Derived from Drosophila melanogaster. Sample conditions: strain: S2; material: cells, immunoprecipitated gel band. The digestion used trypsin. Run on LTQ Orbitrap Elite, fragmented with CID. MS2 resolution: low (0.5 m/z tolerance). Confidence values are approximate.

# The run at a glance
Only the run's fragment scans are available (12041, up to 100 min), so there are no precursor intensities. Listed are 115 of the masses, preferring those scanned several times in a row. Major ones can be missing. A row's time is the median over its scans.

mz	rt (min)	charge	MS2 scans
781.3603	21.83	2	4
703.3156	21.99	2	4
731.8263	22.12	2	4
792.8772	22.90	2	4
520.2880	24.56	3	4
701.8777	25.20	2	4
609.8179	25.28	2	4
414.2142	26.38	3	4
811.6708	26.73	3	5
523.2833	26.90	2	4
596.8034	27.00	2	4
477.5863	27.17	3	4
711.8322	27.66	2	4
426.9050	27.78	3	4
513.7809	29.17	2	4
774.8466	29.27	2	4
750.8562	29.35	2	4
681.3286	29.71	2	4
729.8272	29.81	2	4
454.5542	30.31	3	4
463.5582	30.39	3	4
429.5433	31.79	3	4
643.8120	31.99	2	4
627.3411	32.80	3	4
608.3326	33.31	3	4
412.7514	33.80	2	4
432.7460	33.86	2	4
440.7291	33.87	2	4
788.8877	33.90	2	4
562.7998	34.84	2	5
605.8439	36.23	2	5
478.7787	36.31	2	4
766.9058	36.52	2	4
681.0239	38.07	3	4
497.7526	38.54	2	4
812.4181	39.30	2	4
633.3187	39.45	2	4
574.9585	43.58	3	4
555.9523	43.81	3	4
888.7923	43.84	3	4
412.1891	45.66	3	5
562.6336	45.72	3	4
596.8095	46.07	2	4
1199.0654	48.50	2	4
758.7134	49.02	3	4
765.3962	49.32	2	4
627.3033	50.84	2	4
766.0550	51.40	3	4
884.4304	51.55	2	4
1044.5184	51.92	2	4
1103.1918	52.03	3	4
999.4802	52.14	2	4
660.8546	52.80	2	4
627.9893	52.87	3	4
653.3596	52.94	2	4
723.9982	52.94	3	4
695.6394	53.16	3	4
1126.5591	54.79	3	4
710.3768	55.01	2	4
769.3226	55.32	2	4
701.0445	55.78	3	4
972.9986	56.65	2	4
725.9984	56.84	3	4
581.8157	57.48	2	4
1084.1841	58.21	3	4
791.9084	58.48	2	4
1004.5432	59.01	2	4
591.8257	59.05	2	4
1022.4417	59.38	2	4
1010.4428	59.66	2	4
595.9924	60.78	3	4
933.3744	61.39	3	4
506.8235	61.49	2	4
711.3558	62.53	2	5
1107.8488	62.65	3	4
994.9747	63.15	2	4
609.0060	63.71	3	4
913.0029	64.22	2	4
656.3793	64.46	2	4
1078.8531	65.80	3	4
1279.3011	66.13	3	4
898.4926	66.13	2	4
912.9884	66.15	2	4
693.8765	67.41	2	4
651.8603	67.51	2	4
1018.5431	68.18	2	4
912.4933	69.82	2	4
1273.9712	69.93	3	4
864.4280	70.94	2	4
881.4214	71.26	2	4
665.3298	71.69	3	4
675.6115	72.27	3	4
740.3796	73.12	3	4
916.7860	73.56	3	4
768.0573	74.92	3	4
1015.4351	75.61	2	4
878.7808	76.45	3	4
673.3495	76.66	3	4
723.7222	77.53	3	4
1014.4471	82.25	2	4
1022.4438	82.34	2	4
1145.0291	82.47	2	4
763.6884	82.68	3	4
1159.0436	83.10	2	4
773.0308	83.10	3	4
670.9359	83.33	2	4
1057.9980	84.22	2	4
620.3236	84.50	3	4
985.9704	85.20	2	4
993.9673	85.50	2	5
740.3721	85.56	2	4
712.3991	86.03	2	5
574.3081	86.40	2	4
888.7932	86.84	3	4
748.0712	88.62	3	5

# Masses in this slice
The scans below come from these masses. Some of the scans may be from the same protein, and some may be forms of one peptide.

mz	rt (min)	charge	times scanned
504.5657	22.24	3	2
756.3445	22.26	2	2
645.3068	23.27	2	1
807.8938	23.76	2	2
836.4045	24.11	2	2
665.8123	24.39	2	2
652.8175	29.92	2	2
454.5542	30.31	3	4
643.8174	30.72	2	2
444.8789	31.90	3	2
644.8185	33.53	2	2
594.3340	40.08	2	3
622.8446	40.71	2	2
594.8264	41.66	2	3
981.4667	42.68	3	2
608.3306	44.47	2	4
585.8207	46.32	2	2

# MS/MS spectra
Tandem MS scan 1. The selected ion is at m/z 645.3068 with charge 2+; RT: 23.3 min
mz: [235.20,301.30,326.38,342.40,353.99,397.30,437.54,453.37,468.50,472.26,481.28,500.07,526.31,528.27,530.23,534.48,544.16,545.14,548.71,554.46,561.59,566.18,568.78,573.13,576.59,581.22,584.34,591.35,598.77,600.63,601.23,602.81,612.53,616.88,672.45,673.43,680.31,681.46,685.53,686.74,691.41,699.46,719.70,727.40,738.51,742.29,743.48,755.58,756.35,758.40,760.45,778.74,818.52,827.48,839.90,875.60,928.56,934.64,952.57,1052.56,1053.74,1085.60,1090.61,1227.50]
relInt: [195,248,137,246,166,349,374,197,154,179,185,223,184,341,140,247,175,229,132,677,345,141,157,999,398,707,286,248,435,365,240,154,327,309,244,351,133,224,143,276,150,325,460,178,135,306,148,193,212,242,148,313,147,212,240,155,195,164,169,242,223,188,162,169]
Candidate peptides:
1) GAAGSAGGAVGTGGVGSG - leaning
Peak assignments:
b9 600.63
b6-H2O 397.30
b10 699.46
y4-H2O 301.30
y8 591.35
y7 534.48
y9-H2O 672.45
b15-H2O 1052.56
b10-H2O 681.46
b11 756.35
y13-H2O 928.56
b7 472.26
y15 1090.61
y12 875.60
y11 818.52
b5-H2O 326.38
b11-H2O 738.51

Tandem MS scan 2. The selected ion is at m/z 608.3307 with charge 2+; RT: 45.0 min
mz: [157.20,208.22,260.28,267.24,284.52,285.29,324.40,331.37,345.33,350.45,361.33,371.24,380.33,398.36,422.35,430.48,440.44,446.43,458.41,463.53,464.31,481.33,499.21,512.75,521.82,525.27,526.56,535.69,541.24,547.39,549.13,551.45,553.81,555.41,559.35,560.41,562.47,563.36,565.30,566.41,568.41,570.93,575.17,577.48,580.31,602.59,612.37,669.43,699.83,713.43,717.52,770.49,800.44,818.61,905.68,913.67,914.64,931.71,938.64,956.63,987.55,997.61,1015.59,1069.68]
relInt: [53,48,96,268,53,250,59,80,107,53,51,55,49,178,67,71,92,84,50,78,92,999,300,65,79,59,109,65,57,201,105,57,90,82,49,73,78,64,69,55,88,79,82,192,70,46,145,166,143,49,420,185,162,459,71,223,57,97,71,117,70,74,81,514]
Candidate peptides:
1) [Formyl]-QQLTLGTDAIK - fairly confident
Peak assignments:
b4-H2O 481.33
b10 1069.68
y8 818.61
y7 717.52
b4 499.21
b2-H2O 267.24
b2 285.29
y9-H2O 913.67
y5 547.39
b7 770.49
b3 398.36
b6 669.43
b5 612.37
b9 956.63
y9 931.71
y2 260.28
y4 446.43
y3 331.37
b9-H2O 938.64
b1 157.20
b3-H2O 380.33

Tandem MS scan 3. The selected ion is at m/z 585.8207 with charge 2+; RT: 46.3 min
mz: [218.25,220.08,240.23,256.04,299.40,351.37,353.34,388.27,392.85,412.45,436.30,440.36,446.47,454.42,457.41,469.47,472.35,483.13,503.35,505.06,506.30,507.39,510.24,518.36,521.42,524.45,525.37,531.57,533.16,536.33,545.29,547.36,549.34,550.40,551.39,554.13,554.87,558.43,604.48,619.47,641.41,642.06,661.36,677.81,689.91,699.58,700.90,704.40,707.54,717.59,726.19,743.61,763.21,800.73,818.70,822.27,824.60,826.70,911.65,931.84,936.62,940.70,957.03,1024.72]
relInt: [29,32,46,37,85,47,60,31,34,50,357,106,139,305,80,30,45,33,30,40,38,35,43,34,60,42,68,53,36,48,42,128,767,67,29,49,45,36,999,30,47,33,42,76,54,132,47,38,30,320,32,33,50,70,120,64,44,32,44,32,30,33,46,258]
Against scan 2, the neutral mass is about 45.02 Da lighter. Shared peaks include that scan's y4, y5, y7 and y8. Shifted by that mass: scan 2's b2 to 240.23, b3 to 353.34, b4 to 454.42, b9 to 911.65, b10 to 1024.72.
Candidate peptides:
1) [Gln->pyro-Glu]-QQLTLGTDAIK - confident
Peak assignments:
y6 604.48
b4-H2O 436.30
y7 717.59
b4 454.42
b10 1024.72
y4 446.47
y7-H2O 699.58
y5 547.36
y8 818.70
b3 353.34
b2 240.23
b9 911.65
b7-H2O 707.54

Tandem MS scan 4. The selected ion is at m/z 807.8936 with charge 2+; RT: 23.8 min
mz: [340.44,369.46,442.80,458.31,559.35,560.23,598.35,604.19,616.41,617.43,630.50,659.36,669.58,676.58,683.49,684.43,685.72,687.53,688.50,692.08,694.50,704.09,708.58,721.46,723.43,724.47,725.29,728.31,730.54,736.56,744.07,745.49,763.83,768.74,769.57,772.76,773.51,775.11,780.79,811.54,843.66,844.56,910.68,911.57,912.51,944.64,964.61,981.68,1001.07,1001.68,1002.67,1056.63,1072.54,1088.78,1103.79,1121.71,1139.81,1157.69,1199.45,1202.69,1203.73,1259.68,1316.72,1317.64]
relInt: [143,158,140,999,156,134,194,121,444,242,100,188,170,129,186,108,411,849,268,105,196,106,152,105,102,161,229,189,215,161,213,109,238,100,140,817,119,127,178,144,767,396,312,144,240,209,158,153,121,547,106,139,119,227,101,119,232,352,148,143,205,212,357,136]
Candidate peptides:
1) AGVAGGGGSGTGVAGTPEGR - confident
Peak assignments:
y4 458.31
y7 687.53
y19++ 772.76
y9 843.66
y11 1001.68
y6 616.41
y9 iso1 844.56
y16 1316.72
b16 1157.69
b13-H2O 910.68
y7 iso1 688.50
y12 1088.78
y18++ 744.07
y15 1259.68
y10 944.64
y17++ 694.50
y5 559.35
b14-H2O 981.68
b12-H2O 811.54
b13-H2O iso1 911.57
y14 1202.69
y8-NH3 769.57
b15 1056.63
y16 iso1 1317.64
y11 iso1 1002.67
y15++ 630.50

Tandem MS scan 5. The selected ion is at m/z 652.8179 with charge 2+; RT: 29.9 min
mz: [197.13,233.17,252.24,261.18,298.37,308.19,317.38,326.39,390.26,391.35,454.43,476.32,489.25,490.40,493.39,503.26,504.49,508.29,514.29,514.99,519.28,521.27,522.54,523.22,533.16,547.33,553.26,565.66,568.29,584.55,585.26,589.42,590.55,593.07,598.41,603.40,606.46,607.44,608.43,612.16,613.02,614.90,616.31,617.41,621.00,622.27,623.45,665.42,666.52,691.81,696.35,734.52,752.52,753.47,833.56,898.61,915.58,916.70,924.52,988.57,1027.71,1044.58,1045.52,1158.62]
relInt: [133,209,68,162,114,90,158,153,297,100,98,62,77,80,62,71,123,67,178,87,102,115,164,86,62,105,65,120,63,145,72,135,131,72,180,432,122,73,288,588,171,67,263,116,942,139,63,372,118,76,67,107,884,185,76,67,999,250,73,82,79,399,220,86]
Candidate peptides:
1) M[Oxidation]LEYSGPGHGIK - confident
Peak assignments:
y9 915.58
y8 752.52
y10 1044.58
y7 665.42
b3 390.26
y6 608.43
y9 iso1 916.70
b10 1045.52
a2 233.17
y8 iso1 753.47
b2 261.18
y3 317.38
b5-H2O 622.27
y7 iso1 666.52
b3 iso1 391.35
y4 454.43
b11 1158.62
b9 988.57
b8-H2O 833.56
y9-NH3 898.61
b4 553.26
b5-H2O iso1 623.45
y5-H2O 493.39

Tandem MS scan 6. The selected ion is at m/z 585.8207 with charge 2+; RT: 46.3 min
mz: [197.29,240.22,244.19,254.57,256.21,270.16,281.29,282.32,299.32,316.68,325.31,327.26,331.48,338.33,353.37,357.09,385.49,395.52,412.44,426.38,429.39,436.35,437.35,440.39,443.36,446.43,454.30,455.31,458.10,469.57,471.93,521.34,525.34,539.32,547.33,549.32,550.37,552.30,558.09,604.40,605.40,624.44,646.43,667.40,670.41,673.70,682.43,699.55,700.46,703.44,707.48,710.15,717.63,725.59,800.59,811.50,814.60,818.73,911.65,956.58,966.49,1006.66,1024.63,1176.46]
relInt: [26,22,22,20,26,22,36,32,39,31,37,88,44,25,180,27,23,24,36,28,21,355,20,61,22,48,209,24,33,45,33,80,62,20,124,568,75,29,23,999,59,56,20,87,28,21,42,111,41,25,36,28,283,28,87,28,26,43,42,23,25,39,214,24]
The same precursor as scan 3 and at about the same time. Shared peaks include that scan's b4, b9, b10, y4, y5, y6, y7 and y8.
Candidate peptides:
1) [Gln->pyro-Glu]-QQLTLGTDAIK - confident
Peak assignments:
y6 604.40
b5-H2O 549.32
b4-H2O 436.35
y7 717.63
b10 1024.63
b4 454.30
b3 353.37
y5 547.33
y7-H2O 699.55
y8-H2O 800.59
y10-H2O++ 521.34
y6 iso1 605.40
b6 624.44
y4 446.43
y3 331.48
y8 818.73
b9 911.65
b10-H2O 1006.66
a3 325.31
b7-H2O 707.48
b7 725.59
a4 426.38
b4 iso1 455.31
b2 240.22
y4-NH3 429.39

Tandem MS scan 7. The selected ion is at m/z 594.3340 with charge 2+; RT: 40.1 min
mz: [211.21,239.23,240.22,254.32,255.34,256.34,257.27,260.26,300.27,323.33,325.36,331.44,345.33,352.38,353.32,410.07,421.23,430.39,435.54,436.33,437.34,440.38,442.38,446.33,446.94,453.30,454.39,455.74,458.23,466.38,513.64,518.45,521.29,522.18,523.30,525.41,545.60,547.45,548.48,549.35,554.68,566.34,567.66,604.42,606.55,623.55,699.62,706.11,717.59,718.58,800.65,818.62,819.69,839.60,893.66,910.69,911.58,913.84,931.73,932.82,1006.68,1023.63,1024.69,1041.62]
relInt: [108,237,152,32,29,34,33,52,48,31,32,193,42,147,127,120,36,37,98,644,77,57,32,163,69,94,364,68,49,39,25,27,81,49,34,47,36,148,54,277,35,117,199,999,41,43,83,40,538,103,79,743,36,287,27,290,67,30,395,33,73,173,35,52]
Against scan 3, this peptide measures about 17.03 Da heavier. The peaks in common include scan 3's y4, y5, y6, y7 and y8. Moved by the same mass: that scan's b2 to 257.27, b10 to 1041.62.
Candidate peptides:
1) QQLTLGTDAIK - confident
Peak assignments:
y6 604.42
y8 818.62
y7 717.59
y9 931.73
b4-NH3 454.39
b9-H2O 910.69
b8-H2O 839.60
b2-H2O 239.23
y3 331.44
b10-H2O 1023.63
y4 446.33
y5 547.45
b3-H2O 352.38
y8++ 410.07
y7 iso1 718.58
b4-H2O 453.30
y7-H2O 699.62
y8-H2O 800.65
y5 iso1 548.48
y2 260.26
b10 1041.62
b6-H2O 623.55
y9++ 466.38
y8 iso1 819.69
y9 iso1 932.82
b2 257.27

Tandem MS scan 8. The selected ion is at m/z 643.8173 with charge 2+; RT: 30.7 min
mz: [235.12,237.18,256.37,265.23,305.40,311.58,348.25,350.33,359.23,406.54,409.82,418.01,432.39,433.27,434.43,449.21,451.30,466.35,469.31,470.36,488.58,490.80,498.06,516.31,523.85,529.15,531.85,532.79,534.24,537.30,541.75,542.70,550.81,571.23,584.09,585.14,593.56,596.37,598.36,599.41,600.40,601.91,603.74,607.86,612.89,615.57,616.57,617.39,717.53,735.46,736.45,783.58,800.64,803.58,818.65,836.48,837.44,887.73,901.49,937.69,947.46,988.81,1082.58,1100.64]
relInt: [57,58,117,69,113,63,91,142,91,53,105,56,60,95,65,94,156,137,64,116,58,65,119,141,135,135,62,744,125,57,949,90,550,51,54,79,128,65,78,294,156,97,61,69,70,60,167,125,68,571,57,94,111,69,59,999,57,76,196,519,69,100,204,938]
Candidate peptides:
1) SVYTTTPASMTK - confident
Peak assignments:
y8 836.48
y10 1100.64
y7 735.46
y10++ 550.81
y9 937.69
y10-H2O 1082.58
b4 451.30
b3 350.33
y4 466.35
y8-H2O++ 409.82
b4-H2O 433.27
y4-NH3 449.21
y7-H2O++ 359.23
b8-H2O 803.58
y7-H2O 717.53
y9++ 469.31
y5 537.30
y7 iso1 736.45
y8 iso1 837.44

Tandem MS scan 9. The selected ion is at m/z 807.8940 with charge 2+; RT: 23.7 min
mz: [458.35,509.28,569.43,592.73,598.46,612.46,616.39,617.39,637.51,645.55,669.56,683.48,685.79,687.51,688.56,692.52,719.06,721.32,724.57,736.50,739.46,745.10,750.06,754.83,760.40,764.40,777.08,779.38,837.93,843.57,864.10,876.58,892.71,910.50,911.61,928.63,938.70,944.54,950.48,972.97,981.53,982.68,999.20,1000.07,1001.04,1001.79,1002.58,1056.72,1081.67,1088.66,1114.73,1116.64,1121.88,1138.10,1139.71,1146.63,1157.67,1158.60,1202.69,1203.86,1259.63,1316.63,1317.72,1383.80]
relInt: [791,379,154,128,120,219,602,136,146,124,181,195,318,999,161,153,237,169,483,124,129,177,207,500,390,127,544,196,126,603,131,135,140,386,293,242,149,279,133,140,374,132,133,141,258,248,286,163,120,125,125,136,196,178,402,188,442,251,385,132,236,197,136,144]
The same precursor as scan 4 and at about the same time. Shared peaks include scan 4's y6, y7, y9, y10, y12, y14, y15 and y16.
Candidate peptides:
1) AGVAGGGGSGTGVAGTPEGR - confident
Peak assignments:
y7 687.51
y4 458.35
y9 843.57
y6 616.39
b16 1157.67
b16-H2O 1139.71
b13-H2O 910.50
y14 1202.69
b8-H2O 509.28
b14-H2O 981.53
y10 944.54
b16 iso1 1158.60
b13 928.63
y15 1259.63
y16 1316.63
b15 1056.72
y7 iso1 688.56
b18 1383.80
y6 iso1 617.39
y16 iso1 1317.72
b14-H2O iso1 982.68
y14 iso1 1203.86
y12 1088.66
y6-H2O 598.46

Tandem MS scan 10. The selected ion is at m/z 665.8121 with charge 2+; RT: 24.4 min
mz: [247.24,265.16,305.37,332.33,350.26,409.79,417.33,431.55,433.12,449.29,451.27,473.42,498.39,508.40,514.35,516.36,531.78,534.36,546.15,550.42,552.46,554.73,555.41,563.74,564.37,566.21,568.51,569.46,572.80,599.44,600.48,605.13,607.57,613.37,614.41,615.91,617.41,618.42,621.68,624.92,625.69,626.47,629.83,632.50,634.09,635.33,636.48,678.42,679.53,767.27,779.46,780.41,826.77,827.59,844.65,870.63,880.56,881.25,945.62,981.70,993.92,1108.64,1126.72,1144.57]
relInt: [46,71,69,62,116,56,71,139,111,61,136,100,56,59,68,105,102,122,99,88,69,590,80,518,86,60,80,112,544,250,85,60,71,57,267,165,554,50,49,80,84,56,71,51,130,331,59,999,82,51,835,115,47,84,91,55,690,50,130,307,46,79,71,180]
Candidate peptides:
1) SVYTTTPAS[Formyl]M[Oxidation]TK - doubtful
2) SVYTTTPASM[Oxidation]T[Formyl]K - doubtful
Localization is not certain.
Peak assignments for the first candidate:
y6 678.42
y7 779.46
y8 880.56
y10++ 572.80
b6-H2O 635.33
y9 981.70
y10 1144.57
b4 451.27
b5-H2O 534.36
b3 350.26
y7 iso1 780.41
y6 iso1 679.53
y10-H2O 1126.72
b5 552.46
b3-H2O 332.33
b6-H2O iso1 636.48

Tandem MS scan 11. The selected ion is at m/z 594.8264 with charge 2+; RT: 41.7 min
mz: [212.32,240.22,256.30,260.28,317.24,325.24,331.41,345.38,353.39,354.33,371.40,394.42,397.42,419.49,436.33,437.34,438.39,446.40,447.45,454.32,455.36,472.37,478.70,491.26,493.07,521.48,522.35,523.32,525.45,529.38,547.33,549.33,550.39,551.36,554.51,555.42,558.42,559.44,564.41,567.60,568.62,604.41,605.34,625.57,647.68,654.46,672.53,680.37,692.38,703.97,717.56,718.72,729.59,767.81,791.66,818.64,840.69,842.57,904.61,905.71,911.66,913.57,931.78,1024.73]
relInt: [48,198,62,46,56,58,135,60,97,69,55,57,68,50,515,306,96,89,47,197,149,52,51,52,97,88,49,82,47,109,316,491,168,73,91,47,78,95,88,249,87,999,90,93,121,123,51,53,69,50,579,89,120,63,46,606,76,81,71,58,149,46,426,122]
Against scan 7, the neutral mass is about 0.98 Da heavier. Shared peaks include that scan's y2, y3, y4, y5, y6, y7, y8 and y9.
Candidate peptides:
1) Q[Deamidated]QLTLGTDAIK - tentative
2) QQ[Deamidated]LTLGTDAIK - tentative
Localization is not certain.
Peak assignments for the first candidate:
y6 604.41
y8 818.64
y7 717.56
y9 931.78
y5 547.33
b2-H2O 240.22
b4-H2O 454.32
b9-H2O 911.66
y3 331.41
b10-H2O 1024.73
y5-H2O 529.38
b3-H2O 353.39
y6 iso1 605.34
y4 446.40
y7 iso1 718.72
y10-H2O++ 521.48
b8-H2O 840.69
b3 371.40
b4 472.37
y2 260.28

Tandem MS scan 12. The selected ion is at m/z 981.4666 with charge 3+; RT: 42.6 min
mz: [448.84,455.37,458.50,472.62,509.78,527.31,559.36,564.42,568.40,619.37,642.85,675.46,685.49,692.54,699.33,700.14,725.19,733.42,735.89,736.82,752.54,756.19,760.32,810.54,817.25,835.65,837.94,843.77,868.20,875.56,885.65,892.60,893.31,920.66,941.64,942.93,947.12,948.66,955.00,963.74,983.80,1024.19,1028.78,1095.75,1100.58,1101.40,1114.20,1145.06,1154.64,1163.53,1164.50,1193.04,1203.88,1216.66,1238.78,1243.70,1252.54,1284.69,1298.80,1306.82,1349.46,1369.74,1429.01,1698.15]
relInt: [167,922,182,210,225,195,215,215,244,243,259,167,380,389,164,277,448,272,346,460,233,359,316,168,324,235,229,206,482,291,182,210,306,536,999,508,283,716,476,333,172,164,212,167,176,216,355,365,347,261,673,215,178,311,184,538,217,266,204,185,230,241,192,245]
Candidate peptides:
1) GAAGSAGGAVGTGGVGSGGAGVAGGGGSGTGVAGTPEGR - tentative
Peak assignments:
b33++ 1164.50
b11 756.19
b20++ 700.14
y17-H2O 1369.74
y5 559.36
b34++ 1193.04
b10 699.33

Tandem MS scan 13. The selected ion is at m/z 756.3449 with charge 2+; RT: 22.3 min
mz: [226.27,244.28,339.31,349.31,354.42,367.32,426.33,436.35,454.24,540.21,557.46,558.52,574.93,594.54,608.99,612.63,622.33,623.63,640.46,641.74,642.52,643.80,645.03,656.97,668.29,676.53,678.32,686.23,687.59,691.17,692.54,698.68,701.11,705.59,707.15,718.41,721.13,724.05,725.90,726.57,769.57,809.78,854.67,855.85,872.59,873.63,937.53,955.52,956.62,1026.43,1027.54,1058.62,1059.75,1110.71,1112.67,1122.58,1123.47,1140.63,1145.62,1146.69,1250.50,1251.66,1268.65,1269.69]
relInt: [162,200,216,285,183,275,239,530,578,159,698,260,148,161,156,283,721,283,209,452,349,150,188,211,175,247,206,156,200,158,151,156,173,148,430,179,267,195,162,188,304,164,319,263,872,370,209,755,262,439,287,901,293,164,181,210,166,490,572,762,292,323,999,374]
Candidate peptides:
1) [Formyl]-GGSHSWEGEANKPK - leaning
2) GGS[Formyl]HSWEGEANKPK - doubtful
Localization is not certain.
Peak assignments for the first candidate:
b12 1268.65
y9 1058.62
y8 872.59
b9 955.52
b6-H2O 622.33
y5 557.46
b5 454.24
y10 1145.62
b5-H2O 436.35
b11 1140.63
b10 1026.43
b12 iso1 1269.69
y8 iso1 873.63
y9 iso1 1059.75
b10 iso1 1027.54
b4-H2O 349.31
b4 367.32
b9 iso1 956.62
y5 iso1 558.52
a5 426.33
a4 339.31
b11-H2O 1122.58
b6 640.46
b9-H2O 937.53
y2 244.28
y3-H2O 354.42
y2-H2O 226.27

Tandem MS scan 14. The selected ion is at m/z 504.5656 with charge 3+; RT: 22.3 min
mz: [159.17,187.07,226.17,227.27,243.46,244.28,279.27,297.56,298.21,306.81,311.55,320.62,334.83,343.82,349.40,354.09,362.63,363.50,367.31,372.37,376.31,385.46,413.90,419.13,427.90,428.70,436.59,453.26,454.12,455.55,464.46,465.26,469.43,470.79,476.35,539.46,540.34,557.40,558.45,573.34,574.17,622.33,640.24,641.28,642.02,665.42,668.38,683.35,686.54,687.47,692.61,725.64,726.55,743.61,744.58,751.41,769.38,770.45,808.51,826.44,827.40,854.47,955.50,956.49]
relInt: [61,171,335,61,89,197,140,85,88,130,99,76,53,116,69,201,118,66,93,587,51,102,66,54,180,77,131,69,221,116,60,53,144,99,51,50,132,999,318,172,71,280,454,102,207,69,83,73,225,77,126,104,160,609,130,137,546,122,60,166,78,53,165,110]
Candidate peptides:
1) [Formyl]-GGSHSWEGEANKPK - leaning
2) GGS[Formyl]HSWEGEANKPK - doubtful
Localization is not certain.
Peak assignments for the first candidate:
y5 557.40
y7 743.61
y3 372.37
b7 769.38
b6 640.24
y2-H2O 226.17
y5 iso1 558.45
b6-H2O 622.33
y6 686.54
y11++ 642.02
y2 244.28
y10++ 573.34
b8 826.44
b9 955.50
b9-H2O++ or y4-NH3 469.43
y5++ 279.27
b7-H2O 751.41
y7 iso1 744.58
b7 iso1 770.45
y6++ 343.82
b9 iso1 956.49
b6 iso1 641.28
b7++ 385.46
b4 367.31
b8 iso1 827.40
y6 iso1 687.47
b13++ 683.35
b8++ 413.90
immonium W 159.17
y5-H2O 539.46

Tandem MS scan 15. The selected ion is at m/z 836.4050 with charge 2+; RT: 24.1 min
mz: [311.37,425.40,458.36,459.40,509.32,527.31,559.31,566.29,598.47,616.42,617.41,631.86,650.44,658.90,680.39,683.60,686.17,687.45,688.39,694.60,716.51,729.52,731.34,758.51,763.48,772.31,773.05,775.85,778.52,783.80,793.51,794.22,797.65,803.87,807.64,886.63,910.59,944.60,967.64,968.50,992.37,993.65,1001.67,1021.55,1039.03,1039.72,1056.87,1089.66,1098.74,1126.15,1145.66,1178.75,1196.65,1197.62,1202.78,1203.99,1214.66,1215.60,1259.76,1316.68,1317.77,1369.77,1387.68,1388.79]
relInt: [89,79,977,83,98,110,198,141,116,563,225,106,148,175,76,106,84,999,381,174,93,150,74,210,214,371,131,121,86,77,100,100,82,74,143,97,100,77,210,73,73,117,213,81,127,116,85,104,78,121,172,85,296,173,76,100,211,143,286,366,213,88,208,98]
Against scan 9, the neutral mass is about 57.02 Da heavier. Shared peaks include that scan's y4, y6, y7, y10, y14, y15 and y16. Shifted by that mass: that scan's b16 to 1214.66 (b17 here), y12 to 1145.66 (y13 here).
Candidate peptides:
1) GAGVAGGGGSGTGVAGTPEGR - confident
Peak assignments:
y7 687.45
y4 458.36
y6 616.42
y7 iso1 688.39
y19++ 772.31
y16 1316.68
b17-H2O 1196.65
y15 1259.76
y6 iso1 617.41
y11 1001.67
y16 iso1 1317.77
b17 1214.66
b14-H2O 967.64
y17 1387.68
y5 559.31
y16++ 658.90
y17++ 694.60
b17-H2O iso1 1197.62
y13 1145.66
b17 iso1 1215.60
b9-H2O 566.29
b8 527.31
y17 iso1 1388.79
b8-H2O 509.32
b13 886.63
y17-H2O 1369.77
y4 iso1 459.40
y10 944.60
y14 1202.78
b14-H2O iso1 968.50

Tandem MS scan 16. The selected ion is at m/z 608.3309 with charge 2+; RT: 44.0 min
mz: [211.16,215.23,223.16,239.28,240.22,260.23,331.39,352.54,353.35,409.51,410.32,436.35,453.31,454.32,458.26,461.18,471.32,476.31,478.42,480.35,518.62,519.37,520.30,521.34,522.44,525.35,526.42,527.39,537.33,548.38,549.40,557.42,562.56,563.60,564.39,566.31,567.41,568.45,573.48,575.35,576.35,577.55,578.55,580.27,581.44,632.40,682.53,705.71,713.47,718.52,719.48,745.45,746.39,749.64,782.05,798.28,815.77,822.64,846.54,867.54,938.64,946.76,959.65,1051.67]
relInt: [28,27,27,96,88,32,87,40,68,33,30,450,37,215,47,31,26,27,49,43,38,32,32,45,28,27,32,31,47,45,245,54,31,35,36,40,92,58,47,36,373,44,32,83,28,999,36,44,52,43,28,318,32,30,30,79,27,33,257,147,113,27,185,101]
Relative to scan 7, this peptide measures about 27.99 Da heavier. Recurring here: scan 7's y2 and y3. Shifted by that mass: scan 7's y5 to 575.35, y6 to 632.40, y7 to 745.45, y8 to 846.54, y9 to 959.65.
Candidate peptides:
1) QQLTLGT[Formyl]DAIK - fairly confident
Peak assignments:
y6 632.40
y7 745.45
y8 846.54
b4-NH3 454.32
y9 959.65
b8-H2O 867.54
b9-H2O 938.64
b10-H2O 1051.67
b2-H2O 239.28
b5-NH3 567.41
y3 331.39
b3-NH3 353.35
y5-H2O 557.42
y9++ 480.35
b5-H2O 566.31
b4-H2O 453.31
y5 575.35
y2 260.23
y7 iso1 746.39
b4 471.32

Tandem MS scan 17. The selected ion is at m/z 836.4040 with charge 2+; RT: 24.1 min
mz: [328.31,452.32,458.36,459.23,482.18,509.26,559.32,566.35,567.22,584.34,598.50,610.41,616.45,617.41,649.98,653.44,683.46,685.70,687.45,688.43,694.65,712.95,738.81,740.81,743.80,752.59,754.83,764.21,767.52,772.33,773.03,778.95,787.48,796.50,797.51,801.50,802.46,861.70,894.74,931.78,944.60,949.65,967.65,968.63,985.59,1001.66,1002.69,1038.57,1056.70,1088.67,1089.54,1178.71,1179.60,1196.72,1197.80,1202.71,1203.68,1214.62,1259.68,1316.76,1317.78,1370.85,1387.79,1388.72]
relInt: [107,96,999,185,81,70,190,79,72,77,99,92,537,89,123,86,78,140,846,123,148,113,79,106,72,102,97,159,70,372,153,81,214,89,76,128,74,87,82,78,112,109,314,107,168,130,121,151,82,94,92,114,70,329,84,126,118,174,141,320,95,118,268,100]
The same precursor as scan 15 and at about the same time. Recurring here: scan 15's y10, y11, y14, y15, y16, y17, y17++ and y19++.
Candidate peptides:
1) GAGVAGGGGSGTGVAGTPEGR - confident
Peak assignments:
y4 458.36
y7 687.45
y6 616.45
y19++ 772.33
b17-H2O 1196.72
y16 1316.76
b14-H2O 967.65
y17 1387.79
y5 559.32
y4 iso1 459.23
b17 1214.62
b14 985.59
b15-H2O 1038.57
y17++ 694.65
y15 1259.68
y11 1001.66
a12 801.50
y14 1202.71
y7 iso1 688.43
y14 iso1 1203.68
y10 944.60
b14-H2O iso1 968.63
a5 328.31
y17 iso1 1388.72
y6-H2O 598.50
b7-H2O 452.32
y16 iso1 1317.78
y12 1088.67
y6 iso1 617.41
b10-H2O 653.44
b17-H2O iso1 1197.80
b15 1056.70
b9-H2O 566.35
b9 584.34
b8-H2O 509.26

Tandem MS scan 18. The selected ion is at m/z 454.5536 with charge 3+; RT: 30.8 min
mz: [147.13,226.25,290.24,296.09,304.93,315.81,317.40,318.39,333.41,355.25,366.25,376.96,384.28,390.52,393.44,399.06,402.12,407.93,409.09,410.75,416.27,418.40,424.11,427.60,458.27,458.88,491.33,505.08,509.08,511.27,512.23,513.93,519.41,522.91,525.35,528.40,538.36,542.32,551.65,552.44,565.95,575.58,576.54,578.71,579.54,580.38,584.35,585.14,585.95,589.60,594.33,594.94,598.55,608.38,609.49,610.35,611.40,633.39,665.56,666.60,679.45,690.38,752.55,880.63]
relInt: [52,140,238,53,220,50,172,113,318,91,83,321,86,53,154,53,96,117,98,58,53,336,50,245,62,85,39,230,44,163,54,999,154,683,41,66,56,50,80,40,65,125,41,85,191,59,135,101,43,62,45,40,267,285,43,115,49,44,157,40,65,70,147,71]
Relative to scan 5, the neutral mass is about 57.02 Da heavier. Recurring here: scan 5's y3, y7 and y8. Shifted by that mass: that scan's b4 to 610.35, y4 to 511.27 (y5 here).
Candidate peptides:
1) [Carbamidomethyl]-M[Oxidation]LEYSGPGHGIK - fairly confident
Peak assignments:
y10-H2O++ 513.93
y10++ 522.91
y8++ 376.96
y7++ 333.41
y6 or b11++ 608.38
a2 290.24
y6++ 304.93
y11++ 579.54
y3 317.40
y5 511.27
y7 665.56
y8 752.55
b4 610.35
b5-H2O 679.45
y9++ 458.27
y5 iso1 512.23
y1 147.13
b4 iso1 611.40
y7 iso1 666.60

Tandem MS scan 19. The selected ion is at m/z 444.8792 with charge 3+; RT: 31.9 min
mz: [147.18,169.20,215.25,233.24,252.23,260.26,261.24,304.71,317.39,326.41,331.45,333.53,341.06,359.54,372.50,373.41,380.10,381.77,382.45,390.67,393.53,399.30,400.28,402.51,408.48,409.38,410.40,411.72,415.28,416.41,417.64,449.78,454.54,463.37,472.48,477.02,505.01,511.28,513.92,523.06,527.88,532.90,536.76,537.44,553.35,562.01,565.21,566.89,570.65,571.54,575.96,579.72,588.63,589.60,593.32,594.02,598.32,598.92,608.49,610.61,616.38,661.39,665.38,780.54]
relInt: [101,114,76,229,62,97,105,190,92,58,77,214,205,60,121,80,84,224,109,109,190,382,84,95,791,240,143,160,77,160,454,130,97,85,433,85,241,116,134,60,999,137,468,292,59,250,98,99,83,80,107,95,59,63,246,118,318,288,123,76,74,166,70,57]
Compared with scan 5, this peptide measures about 27.99 Da heavier. Recurring here: that scan's b4, y3, y6 and y7. Shifted by that mass: scan 5's y8 to 780.54.
Candidate peptides:
1) M[Oxidation]LEYS[Formyl]GPGHGIK - fairly confident
Peak assignments:
y10++ 536.76
y9++ 472.48
y11++ 593.32
y7++ 333.53
y6++ 304.71
b7++ 411.72
y6 608.49
y5 511.28
y8++ 390.67
y1 147.18
y2 260.26
y3 317.39
y7 665.38
b4 553.35
y8 780.54

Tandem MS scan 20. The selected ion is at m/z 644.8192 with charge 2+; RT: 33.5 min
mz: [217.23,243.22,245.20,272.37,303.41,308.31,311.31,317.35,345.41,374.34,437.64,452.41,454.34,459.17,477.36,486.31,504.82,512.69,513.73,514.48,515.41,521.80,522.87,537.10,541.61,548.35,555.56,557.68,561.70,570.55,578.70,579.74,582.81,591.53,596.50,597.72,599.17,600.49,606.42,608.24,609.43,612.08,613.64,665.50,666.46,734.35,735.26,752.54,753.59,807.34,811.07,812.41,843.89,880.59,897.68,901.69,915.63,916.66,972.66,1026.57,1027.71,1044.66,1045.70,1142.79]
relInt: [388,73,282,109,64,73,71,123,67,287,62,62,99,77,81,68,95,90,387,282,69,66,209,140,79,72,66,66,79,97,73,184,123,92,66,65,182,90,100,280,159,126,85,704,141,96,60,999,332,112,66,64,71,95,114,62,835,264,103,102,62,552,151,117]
Relative to scan 5, the neutral mass is about 16.00 Da lighter. Shared peaks include that scan's y3, y4, y7, y8, y9 and y10. Moved by the same mass: scan 5's b2 to 245.20, b3 to 374.34, b9 to 972.66, b11 to 1142.79.
Candidate peptides:
1) MLEYSGPGHGIK - confident
Peak assignments:
y8 752.54
y9 915.63
y7 665.50
y10 1044.66
a2 217.23
y8 iso1 753.59
b3 374.34
b2 245.20
y9 iso1 916.66
y10++ 522.87
y10 iso1 1045.70
y7 iso1 666.46
y3 317.35
b11 1142.79
y9-H2O 897.68
b9 972.66
b5-H2O 606.42
y4 454.34
y11-H2O++ 570.55
y6-NH3 591.53
y2-NH3 243.22
a5 596.50

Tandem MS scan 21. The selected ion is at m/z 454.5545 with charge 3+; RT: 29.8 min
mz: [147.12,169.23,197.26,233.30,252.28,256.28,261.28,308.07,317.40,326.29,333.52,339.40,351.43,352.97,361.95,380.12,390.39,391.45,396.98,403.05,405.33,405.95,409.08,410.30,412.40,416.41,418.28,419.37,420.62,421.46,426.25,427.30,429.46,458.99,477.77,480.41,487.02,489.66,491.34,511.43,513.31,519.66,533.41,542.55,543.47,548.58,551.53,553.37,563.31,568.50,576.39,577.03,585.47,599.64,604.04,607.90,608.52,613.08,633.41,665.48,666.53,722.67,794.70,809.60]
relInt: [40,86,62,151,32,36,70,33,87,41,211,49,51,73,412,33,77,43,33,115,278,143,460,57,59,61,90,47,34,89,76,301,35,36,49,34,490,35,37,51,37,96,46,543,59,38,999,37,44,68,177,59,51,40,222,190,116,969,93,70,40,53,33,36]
Compared with scan 5, the neutral mass is about 57.02 Da heavier. Shared peaks include scan 5's b4 and y3. Shifted by that mass: scan 5's y4 to 511.43, y6 to 665.48.
Candidate peptides:
1) M[Oxidation]LEYSGPGH[Carbamidomethyl]GIK - leaning
Peak assignments:
y10++ 551.53
y9++ 487.02
y7++ 361.95
y8++ 405.33
y6++ 333.52
y11++ 607.90
b11++ 608.52
y3 317.40
y6 665.48
y4 511.43
y1 147.12
b4 553.37

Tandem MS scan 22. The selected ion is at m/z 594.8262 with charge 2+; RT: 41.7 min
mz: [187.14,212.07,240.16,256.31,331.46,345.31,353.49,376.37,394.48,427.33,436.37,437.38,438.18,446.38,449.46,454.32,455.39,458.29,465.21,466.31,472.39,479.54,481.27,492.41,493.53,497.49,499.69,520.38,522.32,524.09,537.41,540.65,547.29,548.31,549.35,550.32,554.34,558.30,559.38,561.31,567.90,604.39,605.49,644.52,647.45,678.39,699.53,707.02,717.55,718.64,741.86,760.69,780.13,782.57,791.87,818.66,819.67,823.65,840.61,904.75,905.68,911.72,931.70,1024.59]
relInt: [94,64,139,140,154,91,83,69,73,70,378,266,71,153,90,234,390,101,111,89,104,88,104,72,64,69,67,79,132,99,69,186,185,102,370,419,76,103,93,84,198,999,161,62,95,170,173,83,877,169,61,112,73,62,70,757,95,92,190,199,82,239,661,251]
Compared with scan 7, this peptide measures about 0.98 Da heavier. Recurring here: that scan's y3, y4, y5, y6, y7, y8 and y9.
Candidate peptides:
1) QQ[Deamidated]LTLGTDAIK - leaning
2) Q[Deamidated]QLTLGTDAIK - doubtful
Localization is not certain.
Peak assignments for the first candidate:
y6 604.39
y7 717.55
y8 818.66
y9 931.70
b4-NH3 455.39
b10-H2O 1024.59
b4-H2O 454.32
b8-H2O 840.61
y5 547.29
y7-H2O 699.53
y7 iso1 718.64
y6 iso1 605.49
y3 331.46
y4 446.38
b2-H2O 240.16
b4 472.39
y8 iso1 819.67

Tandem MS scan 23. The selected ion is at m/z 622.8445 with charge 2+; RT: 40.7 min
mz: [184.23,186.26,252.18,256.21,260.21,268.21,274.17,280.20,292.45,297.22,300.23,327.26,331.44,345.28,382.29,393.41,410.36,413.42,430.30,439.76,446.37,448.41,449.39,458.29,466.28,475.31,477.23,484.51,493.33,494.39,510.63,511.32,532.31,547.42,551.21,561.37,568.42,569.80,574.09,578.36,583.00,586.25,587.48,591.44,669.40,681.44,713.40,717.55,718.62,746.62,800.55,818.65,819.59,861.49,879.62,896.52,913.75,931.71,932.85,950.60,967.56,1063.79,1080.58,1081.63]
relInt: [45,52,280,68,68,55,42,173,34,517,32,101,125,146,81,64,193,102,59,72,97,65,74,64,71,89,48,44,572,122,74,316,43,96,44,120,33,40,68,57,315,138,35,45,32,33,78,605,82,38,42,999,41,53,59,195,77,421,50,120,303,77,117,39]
Candidate peptides:
1) [Carbamidomethyl]-QQLTLGTDAIK - tentative
Peak assignments:
y8 818.65
y7 717.55
b2-NH3 297.22
y9 931.71
b4-NH3 511.32
b9-H2O 967.56
b8-H2O 896.52
b3-NH3 410.36
y3 331.44
y4 446.37
y5 547.42
y7 iso1 718.62
y9-H2O 913.75
y2 260.21
b1 186.26
y9 iso1 932.85
y8-H2O 800.55
y8 iso1 819.59
b6-NH3 681.44

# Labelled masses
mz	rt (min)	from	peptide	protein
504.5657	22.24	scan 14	[Formyl]-GGSHSWEGEANKPK (site uncertain)	per
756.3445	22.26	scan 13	[Formyl]-GGSHSWEGEANKPK (site uncertain)	per
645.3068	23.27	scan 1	GAAGSAGGAVGTGGVGSG (uncertain)	per, if the peptide is right
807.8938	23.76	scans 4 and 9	AGVAGGGGSGTGVAGTPEGR	per
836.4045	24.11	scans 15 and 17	GAGVAGGGGSGTGVAGTPEGR	per
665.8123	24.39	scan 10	SVYTTTPAS[Formyl]M[Oxidation]TK (only a guess)	per, if the peptide is right
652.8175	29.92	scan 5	M[Oxidation]LEYSGPGHGIK	per
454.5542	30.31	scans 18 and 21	[Carbamidomethyl]-M[Oxidation]LEYSGPGHGIK	per
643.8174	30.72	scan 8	SVYTTTPASMTK	per
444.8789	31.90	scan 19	M[Oxidation]LEYS[Formyl]GPGHGIK	per
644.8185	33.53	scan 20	MLEYSGPGHGIK	per
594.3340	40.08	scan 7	QQLTLGTDAIK	per
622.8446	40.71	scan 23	[Carbamidomethyl]-QQLTLGTDAIK (only a guess)	per, if the peptide is right
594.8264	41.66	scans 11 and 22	QQ[Deamidated]LTLGTDAIK (site uncertain)	per
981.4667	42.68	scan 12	GAAGSAGGAVGTGGVGSGGAGVAGGGGSGTGVAGTPEGR (uncertain)	per, if the peptide is right
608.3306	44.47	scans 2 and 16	[Formyl]-QQLTLGTDAIK	per
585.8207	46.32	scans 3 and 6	[Gln->pyro-Glu]-QQLTLGTDAIK	per

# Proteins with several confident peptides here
- Scans 2, 3, 4, 5, 6, 7, 8, 9, 11, 13, 14, 15, 16, 17, 18, 19, 20 and 22: 6 peptides of Period circadian protein (per, P07663). These scans cover residues 811-822, 824-848, 867-887 and 1072-1083 of its 1224 residues. Scans 1, 10, 12, 21 and 23 may belong here too.